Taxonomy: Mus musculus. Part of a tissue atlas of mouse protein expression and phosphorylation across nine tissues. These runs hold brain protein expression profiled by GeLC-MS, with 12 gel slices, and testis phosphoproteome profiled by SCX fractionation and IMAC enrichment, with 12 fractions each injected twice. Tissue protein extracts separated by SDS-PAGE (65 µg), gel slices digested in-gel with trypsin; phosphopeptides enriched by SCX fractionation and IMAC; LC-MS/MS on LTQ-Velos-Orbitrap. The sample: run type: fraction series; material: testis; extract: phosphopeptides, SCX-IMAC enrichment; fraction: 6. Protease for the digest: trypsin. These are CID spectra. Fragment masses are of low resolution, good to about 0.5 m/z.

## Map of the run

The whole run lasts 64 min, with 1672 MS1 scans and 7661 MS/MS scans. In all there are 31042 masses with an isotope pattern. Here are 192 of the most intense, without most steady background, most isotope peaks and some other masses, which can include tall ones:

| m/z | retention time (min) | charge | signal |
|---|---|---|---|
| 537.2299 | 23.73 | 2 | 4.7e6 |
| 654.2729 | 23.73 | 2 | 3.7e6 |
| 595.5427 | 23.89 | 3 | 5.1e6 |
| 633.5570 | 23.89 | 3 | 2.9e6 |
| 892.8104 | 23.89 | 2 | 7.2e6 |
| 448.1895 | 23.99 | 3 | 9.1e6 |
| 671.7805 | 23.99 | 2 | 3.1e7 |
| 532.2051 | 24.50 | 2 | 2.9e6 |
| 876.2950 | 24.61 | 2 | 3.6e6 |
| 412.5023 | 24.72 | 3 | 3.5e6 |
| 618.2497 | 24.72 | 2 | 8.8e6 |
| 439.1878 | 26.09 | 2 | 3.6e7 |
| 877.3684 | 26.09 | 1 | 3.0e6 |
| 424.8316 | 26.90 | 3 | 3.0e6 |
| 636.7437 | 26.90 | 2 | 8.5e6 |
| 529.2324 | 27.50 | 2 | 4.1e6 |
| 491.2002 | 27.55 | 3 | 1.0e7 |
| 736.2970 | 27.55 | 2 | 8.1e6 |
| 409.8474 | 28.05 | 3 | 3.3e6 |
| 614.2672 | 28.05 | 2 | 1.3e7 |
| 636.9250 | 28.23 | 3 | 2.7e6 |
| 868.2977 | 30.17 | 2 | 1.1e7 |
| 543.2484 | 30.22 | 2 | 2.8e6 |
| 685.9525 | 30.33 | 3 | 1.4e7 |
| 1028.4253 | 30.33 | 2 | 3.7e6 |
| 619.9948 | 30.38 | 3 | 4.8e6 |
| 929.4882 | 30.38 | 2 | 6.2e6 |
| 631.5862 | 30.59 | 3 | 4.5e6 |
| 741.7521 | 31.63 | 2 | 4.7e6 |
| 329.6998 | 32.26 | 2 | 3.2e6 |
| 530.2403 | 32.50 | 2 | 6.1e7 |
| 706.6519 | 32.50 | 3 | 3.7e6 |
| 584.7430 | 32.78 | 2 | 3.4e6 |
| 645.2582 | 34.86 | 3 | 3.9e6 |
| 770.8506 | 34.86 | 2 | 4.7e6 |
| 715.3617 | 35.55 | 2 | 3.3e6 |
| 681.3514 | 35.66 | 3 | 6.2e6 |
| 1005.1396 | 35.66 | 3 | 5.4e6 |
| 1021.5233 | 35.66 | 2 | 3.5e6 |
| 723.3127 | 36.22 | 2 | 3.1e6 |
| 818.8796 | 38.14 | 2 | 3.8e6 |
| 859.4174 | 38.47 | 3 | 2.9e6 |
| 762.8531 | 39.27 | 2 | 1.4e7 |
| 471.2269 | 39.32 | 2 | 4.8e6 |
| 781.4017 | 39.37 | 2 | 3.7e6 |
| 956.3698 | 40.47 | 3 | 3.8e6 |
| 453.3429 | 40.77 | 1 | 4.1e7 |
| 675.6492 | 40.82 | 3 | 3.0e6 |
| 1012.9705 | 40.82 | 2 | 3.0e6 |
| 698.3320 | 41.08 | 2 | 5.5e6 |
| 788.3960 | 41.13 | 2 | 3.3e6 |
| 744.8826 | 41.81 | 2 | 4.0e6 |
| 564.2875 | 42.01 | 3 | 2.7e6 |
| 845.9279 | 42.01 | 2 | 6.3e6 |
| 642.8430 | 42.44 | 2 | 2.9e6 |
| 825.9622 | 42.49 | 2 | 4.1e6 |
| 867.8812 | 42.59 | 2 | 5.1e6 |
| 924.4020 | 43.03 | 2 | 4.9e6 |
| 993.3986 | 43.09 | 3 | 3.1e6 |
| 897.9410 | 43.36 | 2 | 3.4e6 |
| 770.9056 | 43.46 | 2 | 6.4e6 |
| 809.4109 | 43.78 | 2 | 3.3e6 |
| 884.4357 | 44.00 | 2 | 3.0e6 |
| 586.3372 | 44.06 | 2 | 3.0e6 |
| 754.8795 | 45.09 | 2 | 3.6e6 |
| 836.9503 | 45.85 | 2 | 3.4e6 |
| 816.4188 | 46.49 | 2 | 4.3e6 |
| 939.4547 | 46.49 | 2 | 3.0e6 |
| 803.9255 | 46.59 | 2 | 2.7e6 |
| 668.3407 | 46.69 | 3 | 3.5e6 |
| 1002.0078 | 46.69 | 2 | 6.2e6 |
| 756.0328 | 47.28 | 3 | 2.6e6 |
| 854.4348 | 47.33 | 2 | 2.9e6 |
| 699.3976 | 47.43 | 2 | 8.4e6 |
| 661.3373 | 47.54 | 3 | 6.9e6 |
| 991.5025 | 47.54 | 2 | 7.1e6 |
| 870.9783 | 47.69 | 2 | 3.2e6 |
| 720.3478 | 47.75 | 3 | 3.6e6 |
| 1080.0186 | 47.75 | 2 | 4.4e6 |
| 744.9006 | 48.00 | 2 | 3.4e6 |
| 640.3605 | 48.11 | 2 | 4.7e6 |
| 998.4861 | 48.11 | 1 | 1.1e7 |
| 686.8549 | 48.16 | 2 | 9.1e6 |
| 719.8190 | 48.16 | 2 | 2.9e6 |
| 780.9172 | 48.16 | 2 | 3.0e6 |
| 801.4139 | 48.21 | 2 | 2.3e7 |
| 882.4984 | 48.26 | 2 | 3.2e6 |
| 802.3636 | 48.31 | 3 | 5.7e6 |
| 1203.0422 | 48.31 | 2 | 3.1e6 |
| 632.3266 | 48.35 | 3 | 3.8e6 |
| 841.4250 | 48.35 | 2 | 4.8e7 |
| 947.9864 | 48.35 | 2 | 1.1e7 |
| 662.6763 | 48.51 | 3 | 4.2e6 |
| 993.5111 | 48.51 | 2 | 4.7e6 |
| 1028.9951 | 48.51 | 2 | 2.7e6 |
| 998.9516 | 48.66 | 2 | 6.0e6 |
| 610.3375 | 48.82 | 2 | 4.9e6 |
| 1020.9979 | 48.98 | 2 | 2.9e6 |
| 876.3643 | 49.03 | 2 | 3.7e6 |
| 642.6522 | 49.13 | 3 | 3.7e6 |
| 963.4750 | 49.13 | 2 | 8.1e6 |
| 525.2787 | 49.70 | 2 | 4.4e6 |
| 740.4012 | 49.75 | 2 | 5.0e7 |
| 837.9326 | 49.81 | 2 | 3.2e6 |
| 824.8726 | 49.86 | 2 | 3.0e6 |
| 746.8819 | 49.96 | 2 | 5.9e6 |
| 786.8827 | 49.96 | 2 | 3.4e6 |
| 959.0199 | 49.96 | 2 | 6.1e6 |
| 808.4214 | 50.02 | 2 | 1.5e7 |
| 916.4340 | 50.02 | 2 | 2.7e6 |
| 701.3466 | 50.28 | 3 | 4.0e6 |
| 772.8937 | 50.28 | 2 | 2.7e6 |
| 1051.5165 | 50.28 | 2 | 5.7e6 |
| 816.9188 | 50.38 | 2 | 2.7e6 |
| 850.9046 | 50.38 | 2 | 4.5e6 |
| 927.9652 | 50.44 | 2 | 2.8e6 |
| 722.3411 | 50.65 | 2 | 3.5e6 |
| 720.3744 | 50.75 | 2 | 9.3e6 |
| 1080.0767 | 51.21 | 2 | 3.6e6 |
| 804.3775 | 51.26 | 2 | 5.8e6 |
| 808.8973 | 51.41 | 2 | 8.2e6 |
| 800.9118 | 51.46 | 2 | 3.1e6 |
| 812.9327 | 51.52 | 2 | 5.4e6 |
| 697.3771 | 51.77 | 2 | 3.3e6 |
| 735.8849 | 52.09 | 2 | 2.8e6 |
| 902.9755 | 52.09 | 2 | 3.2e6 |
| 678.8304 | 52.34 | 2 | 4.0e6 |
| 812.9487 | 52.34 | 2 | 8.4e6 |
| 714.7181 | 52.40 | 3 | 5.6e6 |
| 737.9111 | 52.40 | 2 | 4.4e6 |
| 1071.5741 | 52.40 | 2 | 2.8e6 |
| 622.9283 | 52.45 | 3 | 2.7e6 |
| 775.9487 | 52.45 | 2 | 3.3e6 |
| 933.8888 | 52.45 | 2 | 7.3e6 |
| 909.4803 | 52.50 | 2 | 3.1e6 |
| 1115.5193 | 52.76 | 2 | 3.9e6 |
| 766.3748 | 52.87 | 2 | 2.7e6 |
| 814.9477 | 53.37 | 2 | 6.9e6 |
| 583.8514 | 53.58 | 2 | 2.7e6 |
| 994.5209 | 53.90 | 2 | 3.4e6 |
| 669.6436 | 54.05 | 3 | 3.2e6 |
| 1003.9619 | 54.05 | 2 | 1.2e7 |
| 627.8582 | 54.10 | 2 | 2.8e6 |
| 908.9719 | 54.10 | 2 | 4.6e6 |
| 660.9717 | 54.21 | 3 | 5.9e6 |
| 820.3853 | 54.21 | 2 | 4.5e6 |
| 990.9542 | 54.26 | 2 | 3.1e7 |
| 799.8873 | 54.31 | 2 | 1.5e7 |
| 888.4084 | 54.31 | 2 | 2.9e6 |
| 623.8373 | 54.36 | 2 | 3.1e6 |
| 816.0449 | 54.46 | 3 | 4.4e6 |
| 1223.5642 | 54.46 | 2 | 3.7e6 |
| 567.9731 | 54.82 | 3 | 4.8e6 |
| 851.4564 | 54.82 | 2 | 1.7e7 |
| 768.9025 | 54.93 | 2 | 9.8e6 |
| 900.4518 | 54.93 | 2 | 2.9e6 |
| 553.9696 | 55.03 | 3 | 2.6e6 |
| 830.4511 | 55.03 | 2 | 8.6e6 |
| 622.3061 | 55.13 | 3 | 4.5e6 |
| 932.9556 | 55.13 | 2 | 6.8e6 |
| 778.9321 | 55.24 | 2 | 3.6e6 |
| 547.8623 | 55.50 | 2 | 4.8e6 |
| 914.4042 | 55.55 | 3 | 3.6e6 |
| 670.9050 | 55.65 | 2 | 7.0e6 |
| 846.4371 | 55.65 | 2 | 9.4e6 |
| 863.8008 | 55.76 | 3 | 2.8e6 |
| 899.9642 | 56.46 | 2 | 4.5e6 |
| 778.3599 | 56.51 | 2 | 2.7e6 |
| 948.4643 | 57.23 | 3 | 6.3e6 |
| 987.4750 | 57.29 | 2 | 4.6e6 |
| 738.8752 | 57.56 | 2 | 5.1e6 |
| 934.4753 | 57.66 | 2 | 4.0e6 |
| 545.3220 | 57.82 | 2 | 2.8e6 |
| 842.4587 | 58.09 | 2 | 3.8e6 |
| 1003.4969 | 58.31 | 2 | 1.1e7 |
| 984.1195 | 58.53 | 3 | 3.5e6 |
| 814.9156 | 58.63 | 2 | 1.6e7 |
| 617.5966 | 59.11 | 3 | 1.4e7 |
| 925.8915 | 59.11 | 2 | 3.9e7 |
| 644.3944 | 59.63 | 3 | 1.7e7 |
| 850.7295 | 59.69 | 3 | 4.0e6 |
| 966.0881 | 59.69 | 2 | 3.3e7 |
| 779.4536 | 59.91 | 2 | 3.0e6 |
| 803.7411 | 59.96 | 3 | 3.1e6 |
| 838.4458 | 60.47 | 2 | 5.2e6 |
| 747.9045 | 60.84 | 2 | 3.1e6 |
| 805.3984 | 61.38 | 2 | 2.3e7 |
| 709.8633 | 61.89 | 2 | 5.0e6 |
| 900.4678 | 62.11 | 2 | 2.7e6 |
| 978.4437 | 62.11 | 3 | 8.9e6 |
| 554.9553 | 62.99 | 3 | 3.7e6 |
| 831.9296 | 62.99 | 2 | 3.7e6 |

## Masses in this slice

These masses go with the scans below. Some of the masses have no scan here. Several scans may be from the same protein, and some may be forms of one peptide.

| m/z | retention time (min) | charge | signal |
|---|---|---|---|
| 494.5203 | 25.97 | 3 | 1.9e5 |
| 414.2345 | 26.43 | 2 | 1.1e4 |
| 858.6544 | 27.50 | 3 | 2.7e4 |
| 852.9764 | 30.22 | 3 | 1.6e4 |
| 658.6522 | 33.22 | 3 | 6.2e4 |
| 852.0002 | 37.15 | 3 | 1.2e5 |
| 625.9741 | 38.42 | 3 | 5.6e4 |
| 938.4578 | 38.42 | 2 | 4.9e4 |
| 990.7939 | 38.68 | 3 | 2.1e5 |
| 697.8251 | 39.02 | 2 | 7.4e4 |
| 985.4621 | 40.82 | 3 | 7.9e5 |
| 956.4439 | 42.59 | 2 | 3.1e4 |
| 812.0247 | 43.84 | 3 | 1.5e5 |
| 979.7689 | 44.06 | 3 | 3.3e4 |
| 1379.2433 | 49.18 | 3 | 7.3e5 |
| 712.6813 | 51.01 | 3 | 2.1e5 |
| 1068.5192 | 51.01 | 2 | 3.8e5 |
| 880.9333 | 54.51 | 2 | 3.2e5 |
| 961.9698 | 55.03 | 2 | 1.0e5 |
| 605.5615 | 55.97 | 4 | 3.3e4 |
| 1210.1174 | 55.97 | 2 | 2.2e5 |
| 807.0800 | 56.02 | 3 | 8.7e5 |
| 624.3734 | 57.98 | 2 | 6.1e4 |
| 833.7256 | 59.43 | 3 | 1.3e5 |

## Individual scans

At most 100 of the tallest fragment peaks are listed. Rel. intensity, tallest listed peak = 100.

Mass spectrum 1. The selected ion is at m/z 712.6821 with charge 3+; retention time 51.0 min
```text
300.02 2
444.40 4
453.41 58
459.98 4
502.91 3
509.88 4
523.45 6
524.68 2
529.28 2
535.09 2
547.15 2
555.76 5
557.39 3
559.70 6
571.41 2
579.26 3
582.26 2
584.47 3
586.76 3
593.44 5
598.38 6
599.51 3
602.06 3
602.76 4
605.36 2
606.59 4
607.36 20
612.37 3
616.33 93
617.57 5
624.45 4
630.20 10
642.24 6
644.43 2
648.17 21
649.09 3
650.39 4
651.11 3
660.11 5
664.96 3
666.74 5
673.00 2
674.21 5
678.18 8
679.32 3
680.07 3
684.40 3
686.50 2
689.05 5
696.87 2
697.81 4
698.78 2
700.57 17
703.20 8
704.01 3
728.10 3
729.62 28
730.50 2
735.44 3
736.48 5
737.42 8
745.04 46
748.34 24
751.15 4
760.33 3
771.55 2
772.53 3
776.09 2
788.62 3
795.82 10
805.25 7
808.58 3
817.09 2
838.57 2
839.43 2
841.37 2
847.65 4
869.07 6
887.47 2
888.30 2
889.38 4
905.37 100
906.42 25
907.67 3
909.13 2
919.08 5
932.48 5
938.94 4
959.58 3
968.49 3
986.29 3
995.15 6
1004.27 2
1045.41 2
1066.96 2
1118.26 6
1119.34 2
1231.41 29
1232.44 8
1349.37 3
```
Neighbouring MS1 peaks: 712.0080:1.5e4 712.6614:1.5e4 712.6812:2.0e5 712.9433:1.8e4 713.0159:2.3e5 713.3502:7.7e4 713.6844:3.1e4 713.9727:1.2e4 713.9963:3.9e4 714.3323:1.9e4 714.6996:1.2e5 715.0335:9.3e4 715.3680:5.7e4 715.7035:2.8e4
Interpreted peaks:
m/z 737.42: y6
m/z 905.37: y8 +PA
m/z 795.82: y14^2
m/z 300.02: b3 +SVL
m/z 459.98: b4 +C(cam)
m/z 547.15: b5 +S
m/z 648.17: b6 +T
m/z 1004.27: b9 +PC(cam)V
m/z 1118.26: b10 +N
m/z 700.57: b13^2 +IPA
m/z 630.20: b6-18
m/z 453.41: y8^2 or b8^2
m/z 607.36: b11-18^2 or y11-18^2
m/z 616.33: y11^2 or b11^2
m/z 745.04: y13^2 or b7
m/z 1231.41: b11 or y11
m/z 649.09: b6 M+1
m/z 906.42: y8 M+1
m/z 1119.34: b10 M+1
Proposed peptide: SVLC(cam)STPC(cam)VNIPASPFMQK (confidence 0.99)
Protein: Lymphokine-activated killer T-cell-originated protein kinase (Pbk, Q9JJ78)

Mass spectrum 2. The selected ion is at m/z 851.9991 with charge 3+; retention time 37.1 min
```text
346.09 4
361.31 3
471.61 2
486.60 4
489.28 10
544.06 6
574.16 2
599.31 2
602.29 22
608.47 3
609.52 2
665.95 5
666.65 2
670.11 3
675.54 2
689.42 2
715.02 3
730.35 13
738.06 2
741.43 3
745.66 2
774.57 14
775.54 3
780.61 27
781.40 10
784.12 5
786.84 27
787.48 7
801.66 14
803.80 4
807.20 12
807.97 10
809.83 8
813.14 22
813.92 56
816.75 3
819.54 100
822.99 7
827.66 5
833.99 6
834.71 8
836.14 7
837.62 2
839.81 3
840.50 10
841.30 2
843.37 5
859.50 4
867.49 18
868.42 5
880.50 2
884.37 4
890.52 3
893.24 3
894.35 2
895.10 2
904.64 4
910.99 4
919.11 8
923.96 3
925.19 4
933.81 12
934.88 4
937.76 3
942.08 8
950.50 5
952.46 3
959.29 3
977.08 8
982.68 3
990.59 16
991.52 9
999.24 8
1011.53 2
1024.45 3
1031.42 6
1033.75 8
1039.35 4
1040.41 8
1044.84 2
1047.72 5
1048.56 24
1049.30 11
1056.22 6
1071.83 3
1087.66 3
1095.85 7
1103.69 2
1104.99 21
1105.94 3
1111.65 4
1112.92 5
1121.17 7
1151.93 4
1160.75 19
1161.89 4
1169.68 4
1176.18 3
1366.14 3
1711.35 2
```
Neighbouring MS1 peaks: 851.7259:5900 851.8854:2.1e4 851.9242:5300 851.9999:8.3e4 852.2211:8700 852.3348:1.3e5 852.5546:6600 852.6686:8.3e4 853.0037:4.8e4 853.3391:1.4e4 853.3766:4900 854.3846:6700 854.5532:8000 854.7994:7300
Interpreted peaks:
m/z 489.28: y4
m/z 602.29: y5 +I
m/z 730.35: y6 +Q
m/z 843.37: y7 +L
m/z 608.47: y10^2 +EDK
m/z 665.95: y11^2 +D
m/z 890.52: y14^2 +S(ph)S(ph)D
m/z 933.81: y15^2 +S
m/z 1104.99: y18^2 +LDN
m/z 346.09: b3 +SEE
m/z 574.16: b5 +LD
m/z 1711.35: b14
m/z 977.08: b16^2 +LQ
m/z 1112.92: b19-98^2
m/z 807.20: b14-98^2 or y13^2
m/z 942.08: y16-98^2 or b8
m/z 1048.56: y17^2 or b18-98^2
m/z 1160.75: y19-18^2 or y19-17^2
m/z 819.54: precursor-98^3
Proposed peptide: SEELDNSS(ph)S(ph)DDEDKLQIQEGR (confidence 0.70); SEELDNS(ph)S(ph)SDDEDKLQIQEGR (confidence 0.25); SEELDNS(ph)SS(ph)DDEDKLQIQEGR (confidence 0.05)
Protein: Probable helicase senataxin (Setx, A2AKX3)

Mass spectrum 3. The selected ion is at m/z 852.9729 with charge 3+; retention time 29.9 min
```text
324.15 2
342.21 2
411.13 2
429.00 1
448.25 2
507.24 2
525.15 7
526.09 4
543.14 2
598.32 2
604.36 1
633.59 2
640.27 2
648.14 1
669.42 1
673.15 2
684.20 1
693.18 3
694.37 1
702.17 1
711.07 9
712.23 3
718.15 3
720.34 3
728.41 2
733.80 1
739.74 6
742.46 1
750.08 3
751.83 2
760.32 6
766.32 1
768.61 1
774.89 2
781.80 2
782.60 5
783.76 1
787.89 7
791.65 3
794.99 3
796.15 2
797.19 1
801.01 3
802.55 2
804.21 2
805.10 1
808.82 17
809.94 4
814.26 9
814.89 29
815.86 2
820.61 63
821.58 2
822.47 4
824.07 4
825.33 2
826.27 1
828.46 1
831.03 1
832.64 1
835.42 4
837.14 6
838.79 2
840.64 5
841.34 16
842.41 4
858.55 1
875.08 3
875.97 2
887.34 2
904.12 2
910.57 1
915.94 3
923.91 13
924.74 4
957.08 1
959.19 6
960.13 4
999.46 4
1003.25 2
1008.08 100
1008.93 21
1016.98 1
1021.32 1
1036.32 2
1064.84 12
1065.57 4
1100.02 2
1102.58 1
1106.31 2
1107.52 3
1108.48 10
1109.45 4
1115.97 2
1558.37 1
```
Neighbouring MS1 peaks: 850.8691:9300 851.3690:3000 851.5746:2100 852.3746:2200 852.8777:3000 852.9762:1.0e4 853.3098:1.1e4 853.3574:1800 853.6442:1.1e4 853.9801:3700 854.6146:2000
Interpreted peaks:
m/z 774.89: y13^2
m/z 923.91: y15^2 +MS(ph)
m/z 1008.08: y17^2 +PA
m/z 1064.84: y18^2 +N
m/z 1108.48: y19^2 +S
m/z 711.07: b7
m/z 411.13: b4-18
m/z 693.18: b7-18
m/z 824.07: b8-18
m/z 814.26: a8
m/z 820.61: precursor-98^3
m/z 694.37: b7-18 M+1
m/z 712.23: b7 M+1
Proposed peptide: (pyro)-QTESNPAMS(ph)NSDEESNGT(ph)MKEK (confidence 0.45); (pyro)-QTESNPAMS(ph)NS(ph)DEESNGTMKEK (confidence 0.15); (pyro)-QTESNPAMS(ph)NSDEES(ph)NGTMKEK (confidence 0.10); (pyro)-QTESNPAMSNS(ph)DEESNGT(ph)MKEK (confidence 0.05)
Protein: Transcriptional regulator ATRX (Atrx, Q61687), if the peptide is right

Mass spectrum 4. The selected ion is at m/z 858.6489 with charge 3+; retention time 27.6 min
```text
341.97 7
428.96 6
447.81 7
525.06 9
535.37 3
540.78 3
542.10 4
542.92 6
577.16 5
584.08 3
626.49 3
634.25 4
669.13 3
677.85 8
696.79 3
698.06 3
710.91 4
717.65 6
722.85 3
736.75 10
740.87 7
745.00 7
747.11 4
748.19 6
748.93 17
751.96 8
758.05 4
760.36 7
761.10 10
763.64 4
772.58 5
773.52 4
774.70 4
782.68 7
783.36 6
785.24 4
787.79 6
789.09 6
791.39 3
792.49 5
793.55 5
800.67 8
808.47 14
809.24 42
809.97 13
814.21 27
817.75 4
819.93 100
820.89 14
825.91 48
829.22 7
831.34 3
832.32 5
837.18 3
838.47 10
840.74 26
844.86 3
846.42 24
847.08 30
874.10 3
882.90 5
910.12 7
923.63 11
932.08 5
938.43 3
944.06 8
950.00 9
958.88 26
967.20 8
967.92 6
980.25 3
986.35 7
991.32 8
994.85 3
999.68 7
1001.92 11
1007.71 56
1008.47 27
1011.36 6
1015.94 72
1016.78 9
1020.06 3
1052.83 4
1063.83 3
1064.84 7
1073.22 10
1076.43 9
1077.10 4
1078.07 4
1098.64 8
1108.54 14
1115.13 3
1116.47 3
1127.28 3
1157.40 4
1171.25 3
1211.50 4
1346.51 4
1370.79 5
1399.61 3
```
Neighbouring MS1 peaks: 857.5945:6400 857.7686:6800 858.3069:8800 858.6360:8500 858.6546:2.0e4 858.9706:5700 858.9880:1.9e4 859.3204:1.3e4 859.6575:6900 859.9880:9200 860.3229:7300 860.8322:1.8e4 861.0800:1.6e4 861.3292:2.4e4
Interpreted peaks:
m/z 535.37: y4
m/z 923.63: y15^2
m/z 1007.71: y17^2 +PA
m/z 1064.84: y18^2 +N
m/z 1108.54: y19^2 +S
m/z 840.74: b14^2
m/z 809.24: y14-98^2
m/z 958.88: y17-98^2
m/z 1015.94: y18-98^2
m/z 825.91: precursor-98^3
Proposed peptide: QTESNPAMS(ph)NS(ph)DEESNGTMKEK (confidence 0.80); QTESNPAMS(ph)NSDEESNGT(ph)MKEK (confidence 0.05); QTESNPAMS(ph)NSDEES(ph)NGTMKEK (confidence 0.05)
Protein: Transcriptional regulator ATRX (Atrx, Q61687)

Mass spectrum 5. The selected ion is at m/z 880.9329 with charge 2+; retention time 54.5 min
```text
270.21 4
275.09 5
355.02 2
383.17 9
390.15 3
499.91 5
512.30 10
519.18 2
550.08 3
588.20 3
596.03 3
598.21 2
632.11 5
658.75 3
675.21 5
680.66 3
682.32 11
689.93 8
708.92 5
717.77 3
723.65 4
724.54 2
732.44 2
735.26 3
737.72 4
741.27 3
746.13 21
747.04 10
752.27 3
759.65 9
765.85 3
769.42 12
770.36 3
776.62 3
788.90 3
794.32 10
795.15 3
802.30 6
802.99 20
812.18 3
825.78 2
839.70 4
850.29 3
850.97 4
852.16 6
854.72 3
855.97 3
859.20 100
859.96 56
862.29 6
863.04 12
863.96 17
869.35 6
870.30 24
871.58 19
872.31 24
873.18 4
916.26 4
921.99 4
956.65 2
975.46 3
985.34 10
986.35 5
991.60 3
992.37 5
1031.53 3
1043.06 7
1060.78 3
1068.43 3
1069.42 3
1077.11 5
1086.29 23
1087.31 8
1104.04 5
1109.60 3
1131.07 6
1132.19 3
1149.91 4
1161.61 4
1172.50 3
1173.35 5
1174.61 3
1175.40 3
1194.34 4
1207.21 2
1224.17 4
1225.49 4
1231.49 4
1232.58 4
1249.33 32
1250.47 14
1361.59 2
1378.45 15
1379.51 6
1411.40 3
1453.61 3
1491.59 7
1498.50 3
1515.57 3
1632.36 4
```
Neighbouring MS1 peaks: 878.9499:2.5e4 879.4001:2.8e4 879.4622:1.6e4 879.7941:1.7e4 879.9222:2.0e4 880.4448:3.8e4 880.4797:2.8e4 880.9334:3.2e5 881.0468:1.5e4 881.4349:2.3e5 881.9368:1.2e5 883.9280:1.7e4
Interpreted peaks:
m/z 275.09: y2 +KK
m/z 390.15: y3 +D
m/z 519.18: y4 +E
m/z 682.32: y5 +Y
m/z 769.42: y6 +S
m/z 870.30: y7 +T
m/z 985.34: y8 +D
m/z 1086.29: y9 +T
m/z 1249.33: y10 +Y
m/z 1378.45: y11 +E
m/z 689.93: y11^2
m/z 1491.59: y12 +L
m/z 746.13: y12^2
m/z 802.99: y13^2 +L
m/z 270.21: b2 +(carb)-LL
m/z 383.17: b3 +L
m/z 512.30: b4 +E
m/z 675.21: b5 +Y
m/z 992.37: b8 +TDT
m/z 752.27: y6-17
m/z 1068.43: y9-18
m/z 1231.49: y10-18
m/z 871.58: precursor-18^2
m/z 770.36: y6 M+1
m/z 986.35: y8 M+1
m/z 1087.31: y9 M+1
m/z 1250.47: y10 M+1
m/z 1379.51: y11 M+1
Proposed peptide: (carb)-LLLEYTDTSYEDKK (confidence 0.90)
Protein: Glutathione S-transferase Mu 2 (Gstm2, P15626)

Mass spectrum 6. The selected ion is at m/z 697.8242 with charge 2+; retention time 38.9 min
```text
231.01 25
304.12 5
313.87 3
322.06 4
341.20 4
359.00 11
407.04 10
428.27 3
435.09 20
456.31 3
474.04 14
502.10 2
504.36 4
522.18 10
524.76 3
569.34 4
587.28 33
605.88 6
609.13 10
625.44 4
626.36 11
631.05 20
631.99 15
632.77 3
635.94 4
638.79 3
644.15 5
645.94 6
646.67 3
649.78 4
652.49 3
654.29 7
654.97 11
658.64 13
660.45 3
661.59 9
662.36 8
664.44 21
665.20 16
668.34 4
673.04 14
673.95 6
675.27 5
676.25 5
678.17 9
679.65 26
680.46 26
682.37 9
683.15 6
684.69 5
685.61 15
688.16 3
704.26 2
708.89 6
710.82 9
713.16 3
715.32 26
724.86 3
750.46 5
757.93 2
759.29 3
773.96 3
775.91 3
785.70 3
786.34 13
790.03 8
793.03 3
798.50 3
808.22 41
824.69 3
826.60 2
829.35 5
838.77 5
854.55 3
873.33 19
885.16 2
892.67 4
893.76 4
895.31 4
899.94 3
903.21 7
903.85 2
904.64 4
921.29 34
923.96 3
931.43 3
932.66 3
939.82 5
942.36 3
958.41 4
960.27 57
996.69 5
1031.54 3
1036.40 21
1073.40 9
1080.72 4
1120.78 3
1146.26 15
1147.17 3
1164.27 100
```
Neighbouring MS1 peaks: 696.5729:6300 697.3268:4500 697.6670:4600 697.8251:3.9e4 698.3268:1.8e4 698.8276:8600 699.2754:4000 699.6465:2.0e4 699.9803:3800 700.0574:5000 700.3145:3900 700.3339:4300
Interpreted peaks:
m/z 231.01: y2 +PD
m/z 359.00: y3 +Q
m/z 474.04: y4 +D
m/z 587.28: y5 +L
m/z 715.32: y6 +Q
m/z 786.34: y7 +A
m/z 873.33: y8 +S
m/z 960.27: y9 +S
m/z 1073.40: y10 +I
m/z 322.06: b3 +ASY
m/z 435.09: b4 +I
m/z 522.18: b5 +S
m/z 609.13: b6 +S
m/z 680.46: b7 +A
m/z 808.22: b8 +Q
m/z 921.29: b9 +L
m/z 1036.40: b10 +D
m/z 1164.27: b11 +Q
m/z 942.36: y9-18
m/z 304.12: b3-18
m/z 407.04: a4
Proposed peptide: ASYISSAQLDQPD (confidence 0.99)
Protein: Triokinase/FMN cyclase (Tkfc, Q8VC30)

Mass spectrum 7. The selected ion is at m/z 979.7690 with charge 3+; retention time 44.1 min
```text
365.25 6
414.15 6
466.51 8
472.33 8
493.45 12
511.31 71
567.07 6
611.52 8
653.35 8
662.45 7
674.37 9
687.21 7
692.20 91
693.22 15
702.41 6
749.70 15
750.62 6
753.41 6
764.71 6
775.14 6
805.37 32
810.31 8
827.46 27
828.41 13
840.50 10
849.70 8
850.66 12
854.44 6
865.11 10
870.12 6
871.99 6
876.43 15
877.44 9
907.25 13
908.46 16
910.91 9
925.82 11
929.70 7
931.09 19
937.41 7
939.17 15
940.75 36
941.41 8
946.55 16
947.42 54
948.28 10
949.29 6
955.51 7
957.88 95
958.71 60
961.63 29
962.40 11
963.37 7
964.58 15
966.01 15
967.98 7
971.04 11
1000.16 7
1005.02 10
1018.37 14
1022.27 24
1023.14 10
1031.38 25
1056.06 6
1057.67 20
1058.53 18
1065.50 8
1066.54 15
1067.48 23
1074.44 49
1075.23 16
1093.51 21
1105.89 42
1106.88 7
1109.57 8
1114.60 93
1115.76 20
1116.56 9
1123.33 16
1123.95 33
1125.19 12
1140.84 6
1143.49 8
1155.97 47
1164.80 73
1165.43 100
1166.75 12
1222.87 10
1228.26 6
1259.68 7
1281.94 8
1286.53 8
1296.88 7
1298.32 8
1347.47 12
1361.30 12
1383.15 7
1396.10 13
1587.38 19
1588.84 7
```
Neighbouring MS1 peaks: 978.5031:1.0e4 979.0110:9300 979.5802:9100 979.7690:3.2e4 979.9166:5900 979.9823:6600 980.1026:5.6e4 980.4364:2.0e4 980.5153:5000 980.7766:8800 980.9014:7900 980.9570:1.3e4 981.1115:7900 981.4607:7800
Interpreted peaks:
m/z 414.15: y4
m/z 511.31: y5 +P
m/z 692.20: y6 +T(ph)
m/z 805.37: y7 +I
m/z 876.43: y8 +A
m/z 1143.49: y22^2
m/z 1222.87: y24^2 +GT
m/z 753.41: b7
m/z 854.44: b8 +T
m/z 1361.30: b13
m/z 1031.38: b20^2
m/z 1123.95: b22^2 +AI
m/z 1396.10: b27^2
m/z 674.37: y6-18
m/z 1259.68: y12-17
m/z 1005.02: y19-18^2
m/z 925.82: b19-98^2
m/z 966.01: b19-18^2
m/z 1074.44: b22-98^2
m/z 1114.60: b22-18^2
m/z 1165.43: b23-98^2
m/z 947.42: precursor-98^3
m/z 693.22: y6 M+1
m/z 877.44: y8 M+1
Proposed peptide: HNELGTTTGGS(ph)PENGEGTELAIT(ph)PPAVK (confidence 0.95)
Protein: Snf2-related CREBBP activator protein (Srcap, A0A087WQ44)

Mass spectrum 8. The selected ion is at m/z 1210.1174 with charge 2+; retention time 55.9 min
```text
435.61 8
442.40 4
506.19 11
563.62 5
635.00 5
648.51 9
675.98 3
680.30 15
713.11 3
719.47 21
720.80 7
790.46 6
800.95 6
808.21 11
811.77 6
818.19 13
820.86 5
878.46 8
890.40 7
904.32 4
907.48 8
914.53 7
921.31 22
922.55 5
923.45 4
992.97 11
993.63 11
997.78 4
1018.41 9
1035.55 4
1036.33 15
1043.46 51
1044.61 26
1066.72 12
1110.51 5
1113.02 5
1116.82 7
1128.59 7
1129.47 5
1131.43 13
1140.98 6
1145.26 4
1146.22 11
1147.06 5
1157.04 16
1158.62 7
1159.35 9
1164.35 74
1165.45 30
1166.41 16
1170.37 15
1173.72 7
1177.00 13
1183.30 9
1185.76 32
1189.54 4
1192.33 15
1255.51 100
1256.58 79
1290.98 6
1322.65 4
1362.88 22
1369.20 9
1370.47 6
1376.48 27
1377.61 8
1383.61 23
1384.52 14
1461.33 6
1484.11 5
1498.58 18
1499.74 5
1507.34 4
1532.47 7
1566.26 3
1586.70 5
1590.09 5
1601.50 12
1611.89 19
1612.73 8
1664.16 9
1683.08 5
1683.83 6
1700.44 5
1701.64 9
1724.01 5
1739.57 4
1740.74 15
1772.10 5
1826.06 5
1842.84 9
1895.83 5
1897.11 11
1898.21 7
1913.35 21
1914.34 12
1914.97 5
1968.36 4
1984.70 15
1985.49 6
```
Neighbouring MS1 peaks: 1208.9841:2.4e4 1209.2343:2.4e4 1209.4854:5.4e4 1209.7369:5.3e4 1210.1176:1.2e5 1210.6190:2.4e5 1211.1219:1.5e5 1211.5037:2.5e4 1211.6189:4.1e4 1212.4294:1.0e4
Against scan 6, this peptide measures about 1024.59 Da heavier. The peaks in common include that scan's b7, b8, b9, b10 and b11. Moved by the same mass: scan 6's y2 to 1255.51 (y13 here), y3 to 1383.61 (y14 here), y4 to 1498.58 (y15 here), y5 to 1611.89 (y16 here).
Interpreted peaks:
m/z 506.19: y4
m/z 818.19: y8
m/z 1043.46: y11 +PGA
m/z 1158.62: y12 +D
m/z 1255.51: y13 +P
m/z 1383.61: y14 +Q
m/z 1498.58: y15 +D
m/z 1611.89: y16 +L
m/z 992.97: y20^2
m/z 1131.43: y22^2 +YI
m/z 680.30: b7
m/z 808.21: b8 +Q
m/z 921.31: b9 +L
m/z 1036.33: b10 +D
m/z 1164.35: b11 +Q
m/z 1376.48: b13 +PD
m/z 1601.50: b16 +PGA
m/z 1842.84: b19 +VAA
m/z 904.32: b9-17
m/z 1018.41: b10-18
m/z 1895.83: b20-18
m/z 1984.70: b21 or y20
m/z 1044.61: y11 M+1
m/z 1165.45: b11 M+1
m/z 1256.58: y13 M+1
m/z 1377.61: b13 M+1
m/z 1384.52: y14 M+1
m/z 1499.74: y15 M+1
m/z 1612.73: y16 M+1
Proposed peptide: ASYISSAQLDQPDPGAVAAAAIFR (confidence 0.99)
Protein: Triokinase/FMN cyclase (Tkfc, Q8VC30)

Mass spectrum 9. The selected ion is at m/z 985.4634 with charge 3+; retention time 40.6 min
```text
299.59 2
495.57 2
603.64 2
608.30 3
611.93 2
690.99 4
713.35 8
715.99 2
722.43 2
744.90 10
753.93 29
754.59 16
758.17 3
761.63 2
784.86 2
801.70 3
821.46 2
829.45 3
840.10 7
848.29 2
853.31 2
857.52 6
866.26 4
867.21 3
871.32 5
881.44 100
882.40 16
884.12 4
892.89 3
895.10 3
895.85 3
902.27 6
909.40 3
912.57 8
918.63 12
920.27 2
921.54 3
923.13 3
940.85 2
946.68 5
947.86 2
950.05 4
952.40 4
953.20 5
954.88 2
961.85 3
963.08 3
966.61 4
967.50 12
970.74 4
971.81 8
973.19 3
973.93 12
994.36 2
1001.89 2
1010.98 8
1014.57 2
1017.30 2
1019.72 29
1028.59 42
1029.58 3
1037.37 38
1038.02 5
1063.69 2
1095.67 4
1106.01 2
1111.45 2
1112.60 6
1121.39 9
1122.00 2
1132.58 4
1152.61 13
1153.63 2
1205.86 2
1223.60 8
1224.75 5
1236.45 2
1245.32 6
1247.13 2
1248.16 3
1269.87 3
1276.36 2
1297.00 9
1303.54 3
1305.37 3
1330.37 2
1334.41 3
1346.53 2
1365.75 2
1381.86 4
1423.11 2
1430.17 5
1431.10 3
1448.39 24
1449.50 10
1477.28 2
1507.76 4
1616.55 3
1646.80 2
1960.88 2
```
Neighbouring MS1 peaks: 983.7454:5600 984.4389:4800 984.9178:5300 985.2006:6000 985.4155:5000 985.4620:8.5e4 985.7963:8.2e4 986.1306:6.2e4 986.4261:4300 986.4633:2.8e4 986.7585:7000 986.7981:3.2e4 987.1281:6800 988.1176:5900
Interpreted peaks:
m/z 713.35: y7
m/z 881.44: y9 +PA
m/z 1095.67: y11 +TL
m/z 1152.61: y12 +G
m/z 1223.60: y13 +A
m/z 753.93: y16^2 +PGE
m/z 840.10: y18^2 +GD
m/z 1132.58: y24^2
m/z 1245.32: y26^2 +PK
m/z 1448.39: b14
m/z 801.70: b16^2 +PG
m/z 866.26: b17^2 +E
m/z 1037.37: b21^2
m/z 744.90: y16-18^2
m/z 821.46: b8-98
m/z 892.89: b18-18^2
m/z 971.81: b20-18^2
m/z 1028.59: b21-18^2
m/z 1121.39: b23^2 or b24-98^2
m/z 1297.00: b27-17^2 or b27-18^2
m/z 882.40: y9 M+1
m/z 1153.63: y12 M+1
m/z 1224.75: y13 M+1
m/z 1449.50: b14 M+1
Proposed peptide: NS(ph)PSPKPMGTAQGDPGEAGTLPAPEAAGIR (confidence 0.50); NSPS(ph)PKPMGTAQGDPGEAGTLPAPEAAGIR (confidence 0.45)
Protein: Actin-like protein 7B (Actl7b, Q9QY83)

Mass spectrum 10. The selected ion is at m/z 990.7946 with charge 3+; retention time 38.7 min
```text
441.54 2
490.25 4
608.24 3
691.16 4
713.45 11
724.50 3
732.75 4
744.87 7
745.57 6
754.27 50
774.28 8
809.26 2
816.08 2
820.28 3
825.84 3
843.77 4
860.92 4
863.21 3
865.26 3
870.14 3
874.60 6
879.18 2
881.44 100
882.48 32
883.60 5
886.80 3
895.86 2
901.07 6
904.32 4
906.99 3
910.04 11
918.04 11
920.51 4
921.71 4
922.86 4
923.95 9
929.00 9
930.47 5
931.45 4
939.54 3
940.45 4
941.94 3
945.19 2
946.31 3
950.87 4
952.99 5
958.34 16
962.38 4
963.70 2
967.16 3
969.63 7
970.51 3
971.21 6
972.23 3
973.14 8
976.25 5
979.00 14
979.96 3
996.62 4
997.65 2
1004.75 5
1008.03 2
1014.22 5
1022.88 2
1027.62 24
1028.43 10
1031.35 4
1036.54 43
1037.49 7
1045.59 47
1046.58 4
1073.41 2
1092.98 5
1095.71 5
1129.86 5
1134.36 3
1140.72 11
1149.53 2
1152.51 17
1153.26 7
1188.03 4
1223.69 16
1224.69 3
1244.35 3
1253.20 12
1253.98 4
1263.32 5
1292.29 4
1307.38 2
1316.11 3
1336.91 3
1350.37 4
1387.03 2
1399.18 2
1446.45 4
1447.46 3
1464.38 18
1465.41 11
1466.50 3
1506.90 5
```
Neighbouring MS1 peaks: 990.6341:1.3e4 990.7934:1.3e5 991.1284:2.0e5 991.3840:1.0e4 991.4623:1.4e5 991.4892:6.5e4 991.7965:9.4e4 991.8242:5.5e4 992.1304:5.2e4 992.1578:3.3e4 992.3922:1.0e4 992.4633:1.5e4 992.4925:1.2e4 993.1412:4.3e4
Interpreted peaks:
m/z 713.45: y7
m/z 881.44: y9 +PA
m/z 1095.71: y11 +TL
m/z 1152.51: y12 +G
m/z 1223.69: y13 +A
m/z 754.27: y16^2 +PGE
m/z 1140.72: y24^2
m/z 1253.20: y26^2 +PK
m/z 923.95: y28^3 +PS(ph)
m/z 691.16: b6
m/z 1464.38: b14
m/z 910.04: b18^2
m/z 1045.59: b21^2 +GTL
m/z 860.92: b18-98^2
m/z 996.62: b21-98^2
m/z 1036.54: b21-18^2
m/z 958.34: precursor-98^3
m/z 882.48: y9 M+1
m/z 1224.69: y13 M+1
m/z 1465.41: b14 M+1
Proposed peptide: NSPS(ph)PKPM(ox)GTAQGDPGEAGTLPAPEAAGIR (confidence 0.45); NS(ph)PSPKPM(ox)GTAQGDPGEAGTLPAPEAAGIR (confidence 0.45)
Protein: Actin-like protein 7B (Actl7b, Q9QY83)

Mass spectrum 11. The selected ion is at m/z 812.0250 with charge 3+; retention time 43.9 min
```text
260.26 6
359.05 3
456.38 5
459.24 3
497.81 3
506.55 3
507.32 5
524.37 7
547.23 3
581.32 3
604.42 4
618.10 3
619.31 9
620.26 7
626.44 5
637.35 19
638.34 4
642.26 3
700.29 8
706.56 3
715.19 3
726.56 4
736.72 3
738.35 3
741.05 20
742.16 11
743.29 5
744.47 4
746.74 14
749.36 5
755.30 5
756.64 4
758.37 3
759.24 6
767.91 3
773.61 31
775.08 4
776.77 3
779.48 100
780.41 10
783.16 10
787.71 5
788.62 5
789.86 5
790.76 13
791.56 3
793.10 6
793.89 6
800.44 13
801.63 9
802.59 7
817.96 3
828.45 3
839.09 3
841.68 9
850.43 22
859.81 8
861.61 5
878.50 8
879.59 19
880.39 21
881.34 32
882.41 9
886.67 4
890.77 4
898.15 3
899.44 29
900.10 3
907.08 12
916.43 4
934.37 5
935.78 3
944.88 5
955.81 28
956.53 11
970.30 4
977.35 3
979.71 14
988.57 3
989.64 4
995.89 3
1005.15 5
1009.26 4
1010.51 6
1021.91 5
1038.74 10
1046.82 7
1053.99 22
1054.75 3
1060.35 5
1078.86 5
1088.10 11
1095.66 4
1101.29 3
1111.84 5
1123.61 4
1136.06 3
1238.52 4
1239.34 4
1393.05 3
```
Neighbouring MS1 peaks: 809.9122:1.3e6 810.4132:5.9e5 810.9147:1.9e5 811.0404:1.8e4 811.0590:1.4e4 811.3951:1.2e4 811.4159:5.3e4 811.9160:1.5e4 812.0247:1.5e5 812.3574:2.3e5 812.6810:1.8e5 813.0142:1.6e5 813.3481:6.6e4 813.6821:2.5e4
Interpreted peaks:
m/z 260.26: y2 +LK
m/z 934.37: y8
m/z 749.36: y12^2
m/z 899.44: y15^2 +GDQ
m/z 955.81: y16^2 +I
m/z 1053.99: y18^2 +PV
m/z 524.37: b5
m/z 637.35: b6 +I
m/z 1038.74: b18^2
m/z 1088.10: b19^2 +V
m/z 700.29: y12-98^2
m/z 850.43: y15-98^2
m/z 907.08: y16-98^2
m/z 507.32: b5-17
m/z 619.31: b6-18
m/z 759.24: b14-98^2
m/z 989.64: b18-98^2
m/z 1095.66: b20-98^2
m/z 779.48: precursor-98^3
m/z 638.34: b6 M+1
Proposed peptide: AKQPVIGDQNS(ph)DS(ph)DEM(ox)LAVLK (confidence 0.99)
Protein: Transcriptional regulator ATRX (Atrx, Q61687)

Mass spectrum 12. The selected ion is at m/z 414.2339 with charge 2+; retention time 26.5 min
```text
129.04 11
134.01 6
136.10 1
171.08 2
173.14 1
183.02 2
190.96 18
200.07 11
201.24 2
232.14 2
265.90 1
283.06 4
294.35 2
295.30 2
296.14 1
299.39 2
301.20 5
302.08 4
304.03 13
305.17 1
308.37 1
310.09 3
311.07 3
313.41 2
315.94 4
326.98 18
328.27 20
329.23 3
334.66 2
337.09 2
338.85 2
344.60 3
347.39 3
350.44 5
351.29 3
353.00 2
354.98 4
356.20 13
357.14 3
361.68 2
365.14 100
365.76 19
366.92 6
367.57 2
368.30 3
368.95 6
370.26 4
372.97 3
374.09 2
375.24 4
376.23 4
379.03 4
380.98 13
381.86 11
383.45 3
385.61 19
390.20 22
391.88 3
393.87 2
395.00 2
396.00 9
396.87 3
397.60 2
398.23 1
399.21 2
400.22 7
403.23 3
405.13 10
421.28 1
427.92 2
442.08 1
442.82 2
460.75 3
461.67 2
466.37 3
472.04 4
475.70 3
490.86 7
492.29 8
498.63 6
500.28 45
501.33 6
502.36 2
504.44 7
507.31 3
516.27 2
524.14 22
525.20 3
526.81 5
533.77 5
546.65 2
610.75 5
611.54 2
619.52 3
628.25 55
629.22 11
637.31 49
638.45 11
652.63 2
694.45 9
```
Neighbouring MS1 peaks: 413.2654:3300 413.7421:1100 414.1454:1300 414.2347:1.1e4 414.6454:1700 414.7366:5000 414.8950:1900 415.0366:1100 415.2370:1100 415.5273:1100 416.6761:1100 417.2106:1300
Interpreted peaks:
m/z 134.01: y1 +D
m/z 190.96: y2 +G
m/z 304.03: y3 +I
m/z 403.23: y4 +V
m/z 500.28: y5 +P
m/z 628.25: y6 +Q
m/z 200.07: b2 +AK
m/z 328.27: b3 +Q
m/z 524.14: b5 +PV
m/z 637.31: b6 +I
m/z 694.45: b7 +G
m/z 183.02: b2-17
m/z 310.09: b3-18
m/z 507.31: b5-17
m/z 405.13: precursor-18^2
m/z 501.33: y5 M+1
m/z 525.20: b5 M+1
m/z 629.22: y6 M+1
m/z 638.45: b6 M+1
Proposed peptide: AKQPVIGD (confidence 0.99)
Protein: Transcriptional regulator ATRX (Atrx, Q61687)

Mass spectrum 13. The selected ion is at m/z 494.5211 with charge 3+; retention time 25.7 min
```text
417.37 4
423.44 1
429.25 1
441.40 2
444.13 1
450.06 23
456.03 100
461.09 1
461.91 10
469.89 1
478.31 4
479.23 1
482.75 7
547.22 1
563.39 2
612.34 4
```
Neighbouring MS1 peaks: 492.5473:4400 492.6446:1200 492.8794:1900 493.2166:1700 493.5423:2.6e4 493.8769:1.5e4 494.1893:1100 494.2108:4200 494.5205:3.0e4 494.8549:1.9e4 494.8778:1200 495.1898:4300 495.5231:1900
Interpreted peaks:
m/z 612.34: y9^2
m/z 563.39: y9-98^2
m/z 461.91: precursor-98^3
Proposed peptide: EES(ph)TS(ph)C(cam)TRVPR (confidence 0.30); EES(ph)TSC(cam)T(ph)RVPR (confidence 0.15); EEST(ph)S(ph)C(cam)TRVPR (confidence 0.05)
Protein: Melanoma-associated antigen B4 (Mageb4, A2A9R3), if the peptide is right

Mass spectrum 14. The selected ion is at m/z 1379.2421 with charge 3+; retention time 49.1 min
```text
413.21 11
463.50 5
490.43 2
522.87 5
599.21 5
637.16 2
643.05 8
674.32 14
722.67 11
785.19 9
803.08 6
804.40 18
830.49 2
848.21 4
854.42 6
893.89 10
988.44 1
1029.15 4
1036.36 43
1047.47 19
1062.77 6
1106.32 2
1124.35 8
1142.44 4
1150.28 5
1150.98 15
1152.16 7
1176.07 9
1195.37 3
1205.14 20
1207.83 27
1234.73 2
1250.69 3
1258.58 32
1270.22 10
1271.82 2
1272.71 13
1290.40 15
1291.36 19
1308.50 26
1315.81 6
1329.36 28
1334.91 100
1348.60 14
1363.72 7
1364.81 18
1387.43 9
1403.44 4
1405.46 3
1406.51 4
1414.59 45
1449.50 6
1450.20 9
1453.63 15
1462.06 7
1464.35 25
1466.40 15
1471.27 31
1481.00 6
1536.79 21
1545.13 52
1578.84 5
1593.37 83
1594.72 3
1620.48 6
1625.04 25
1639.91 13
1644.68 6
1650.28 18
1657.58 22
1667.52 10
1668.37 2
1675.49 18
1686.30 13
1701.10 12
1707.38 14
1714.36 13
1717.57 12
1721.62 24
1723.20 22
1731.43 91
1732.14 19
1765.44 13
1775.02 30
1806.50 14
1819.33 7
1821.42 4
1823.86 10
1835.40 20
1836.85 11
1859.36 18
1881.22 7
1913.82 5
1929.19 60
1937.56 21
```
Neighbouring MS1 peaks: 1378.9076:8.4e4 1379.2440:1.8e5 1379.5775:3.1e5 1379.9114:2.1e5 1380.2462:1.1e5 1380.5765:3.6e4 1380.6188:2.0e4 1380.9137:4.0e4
Interpreted peaks:
m/z 490.43: y4
m/z 674.32: y6 +PS
m/z 1047.47: y9 +DEE
m/z 1308.50: y11 +NF
m/z 1721.62: y15
m/z 1836.85: y16 +D
m/z 1593.37: y27^2
m/z 1717.57: y29^2 +TF
m/z 1106.32: b10
m/z 1234.73: b11 +Q
m/z 1363.72: b12 +E
m/z 1578.84: b14 +SQ
m/z 854.42: b15^2 +E
m/z 1036.36: b18^2 +NSY
m/z 1207.83: b21^2 +DID
m/z 1272.71: b22^2 +Q(deam)
m/z 1414.59: b25^2 +GNL
m/z 1471.27: b26^2 +N
m/z 1545.13: b27^2 +F
m/z 1731.43: b30^2 +DEE
m/z 1823.86: b32^2 +PS
m/z 1881.22: b33^2 +D
m/z 1290.40: y11-18
m/z 1403.44: y12-18
m/z 785.19: b8-18 or y7-18
m/z 1667.52: y28^2 or b29^2
m/z 1723.20: b30-17^2 or b30-18^2
m/z 1929.19: b34-18^2 or b34-17^2
Proposed peptide: GADEDVDTFRQESQENSYDIDQ(deam)GNLNFDEEPSDLQD (confidence 0.45); GADEDVDTFRQESQENSYDIDQGN(deam)LNFDEEPSDLQD (confidence 0.25); GADEDVDTFRQESQEN(deam)SYDIDQGNLNFDEEPSDLQD (confidence 0.10); GADEDVDTFRQESQENSYDIDQGNLNFDEEPSDLQD isolated at M+1 (confidence 0.05)
Protein: Radial spoke head 1 homolog (Rsph1, Q8VIG3)

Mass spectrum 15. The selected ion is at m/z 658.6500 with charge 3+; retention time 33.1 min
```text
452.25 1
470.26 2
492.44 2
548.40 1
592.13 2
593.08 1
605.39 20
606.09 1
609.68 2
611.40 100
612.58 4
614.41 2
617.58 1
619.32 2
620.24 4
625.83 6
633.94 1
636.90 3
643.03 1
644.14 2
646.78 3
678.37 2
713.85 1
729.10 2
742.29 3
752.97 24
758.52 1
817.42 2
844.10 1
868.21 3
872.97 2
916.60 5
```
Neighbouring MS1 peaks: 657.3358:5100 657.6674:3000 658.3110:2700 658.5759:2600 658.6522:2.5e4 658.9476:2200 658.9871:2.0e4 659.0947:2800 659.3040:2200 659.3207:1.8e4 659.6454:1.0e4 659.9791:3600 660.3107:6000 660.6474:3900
Interpreted peaks:
m/z 619.32: y7
m/z 752.97: y16^2
m/z 916.60: y19^2 +PTE
m/z 592.13: b12^2
m/z 742.29: b16^2
m/z 646.78: y14-18^2
Proposed peptide: AAPTEPPEAPEATAAGGVTSK and a sodium ion in place of a proton (+21.982 Da), position not fixed by the fragments (confidence 0.40)
Protein: Triokinase/FMN cyclase (Tkfc, Q8VC30), if the peptide is right

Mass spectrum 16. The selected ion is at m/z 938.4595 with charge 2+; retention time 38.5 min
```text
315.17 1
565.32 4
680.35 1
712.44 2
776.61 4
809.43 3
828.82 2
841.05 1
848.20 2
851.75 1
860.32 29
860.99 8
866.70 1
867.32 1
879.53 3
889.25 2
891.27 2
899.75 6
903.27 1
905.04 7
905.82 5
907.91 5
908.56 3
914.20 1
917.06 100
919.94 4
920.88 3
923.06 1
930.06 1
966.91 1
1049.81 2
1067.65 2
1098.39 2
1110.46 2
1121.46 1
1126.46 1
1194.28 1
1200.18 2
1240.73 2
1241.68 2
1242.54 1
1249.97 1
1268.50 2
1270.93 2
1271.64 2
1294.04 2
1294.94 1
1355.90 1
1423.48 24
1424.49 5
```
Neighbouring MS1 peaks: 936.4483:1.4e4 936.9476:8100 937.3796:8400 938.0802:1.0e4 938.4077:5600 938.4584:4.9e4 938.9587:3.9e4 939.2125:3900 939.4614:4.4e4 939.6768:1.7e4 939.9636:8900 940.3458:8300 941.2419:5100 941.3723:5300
Interpreted peaks:
m/z 565.32: y4
m/z 809.43: y6 +ED
m/z 1423.48: y12
m/z 776.61: y13^2 +K
m/z 860.32: y15^2 +PA
m/z 1067.65: b10
m/z 1424.49: y12 M+1
Proposed peptide: (carb)-LPAKPEVSSDEDVQYR (confidence 0.90)
Protein: Trifunctional enzyme subunit alpha, mitochondrial (Hadha, Q8BMS1)

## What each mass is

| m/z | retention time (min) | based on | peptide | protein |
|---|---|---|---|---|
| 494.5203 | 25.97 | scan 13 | EES(ph)TS(ph)C(cam)TRVPR (only a guess) | Mageb4, if the peptide is right |
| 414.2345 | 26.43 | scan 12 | AKQPVIGD | Atrx |
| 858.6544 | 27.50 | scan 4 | QTESNPAMS(ph)NS(ph)DEESNGTMKEK (site uncertain) | Atrx |
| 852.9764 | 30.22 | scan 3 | (pyro)-QTESNPAMS(ph)NSDEESNGT(ph)MKEK (only a guess) | Atrx, if the peptide is right |
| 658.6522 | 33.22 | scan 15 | AAPTEPPEAPEATAAGGVTSK with a sodium ion in place of a proton (+21.982 Da); the site is not settled (only a guess) | Tkfc, if the peptide is right |
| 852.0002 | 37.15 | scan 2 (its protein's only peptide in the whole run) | SEELDNSS(ph)S(ph)DDEDKLQIQEGR (site uncertain) | Setx (rests on one peptide) |
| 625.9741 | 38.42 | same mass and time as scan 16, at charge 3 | (carb)-LPAKPEVSSDEDVQYR | Hadha |
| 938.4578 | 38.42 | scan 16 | (carb)-LPAKPEVSSDEDVQYR | Hadha |
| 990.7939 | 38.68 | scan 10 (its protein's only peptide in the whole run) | NSPS(ph)PKPM(ox)GTAQGDPGEAGTLPAPEAAGIR (site uncertain) | Actl7b (rests on one peptide) |
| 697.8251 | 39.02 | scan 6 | ASYISSAQLDQPD | Tkfc |
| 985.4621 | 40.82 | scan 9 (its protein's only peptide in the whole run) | NS(ph)PSPKPMGTAQGDPGEAGTLPAPEAAGIR (site uncertain) | Actl7b (rests on one peptide) |
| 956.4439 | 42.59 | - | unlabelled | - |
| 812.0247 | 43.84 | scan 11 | AKQPVIGDQNS(ph)DS(ph)DEM(ox)LAVLK | Atrx |
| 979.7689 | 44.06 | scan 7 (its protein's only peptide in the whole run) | HNELGTTTGGS(ph)PENGEGTELAIT(ph)PPAVK | Srcap (rests on one peptide) |
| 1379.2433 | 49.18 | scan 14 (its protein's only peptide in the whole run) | GADEDVDTFRQESQENSYDIDQ(deam)GNLNFDEEPSDLQD (modification uncertain) | Rsph1 (rests on one peptide) |
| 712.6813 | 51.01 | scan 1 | SVLC(cam)STPC(cam)VNIPASPFMQK | Pbk |
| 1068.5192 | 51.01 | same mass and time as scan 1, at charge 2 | SVLC(cam)STPC(cam)VNIPASPFMQK | Pbk |
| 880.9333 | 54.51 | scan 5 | (carb)-LLLEYTDTSYEDKK | Gstm2 |
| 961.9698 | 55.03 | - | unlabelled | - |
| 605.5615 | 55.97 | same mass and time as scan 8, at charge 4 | ASYISSAQLDQPDPGAVAAAAIFR | Tkfc |
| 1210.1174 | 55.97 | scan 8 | ASYISSAQLDQPDPGAVAAAAIFR | Tkfc |
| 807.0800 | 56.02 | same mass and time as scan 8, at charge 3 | ASYISSAQLDQPDPGAVAAAAIFR | Tkfc |
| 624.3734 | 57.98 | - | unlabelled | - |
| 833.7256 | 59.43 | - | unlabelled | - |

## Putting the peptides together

- Scans 4, 11 and 12: 3 peptides of Transcriptional regulator ATRX (Atrx, Q61687). These scans cover residues 655-676 and 707-727 of its 2476 residues. Scan 3 may belong here too.
- Scans 6 and 8: 2 peptides of Triokinase/FMN cyclase (Tkfc, Q8VC30). These scans cover residues 544-567 of its 578 residues. Scan 15 may belong here too.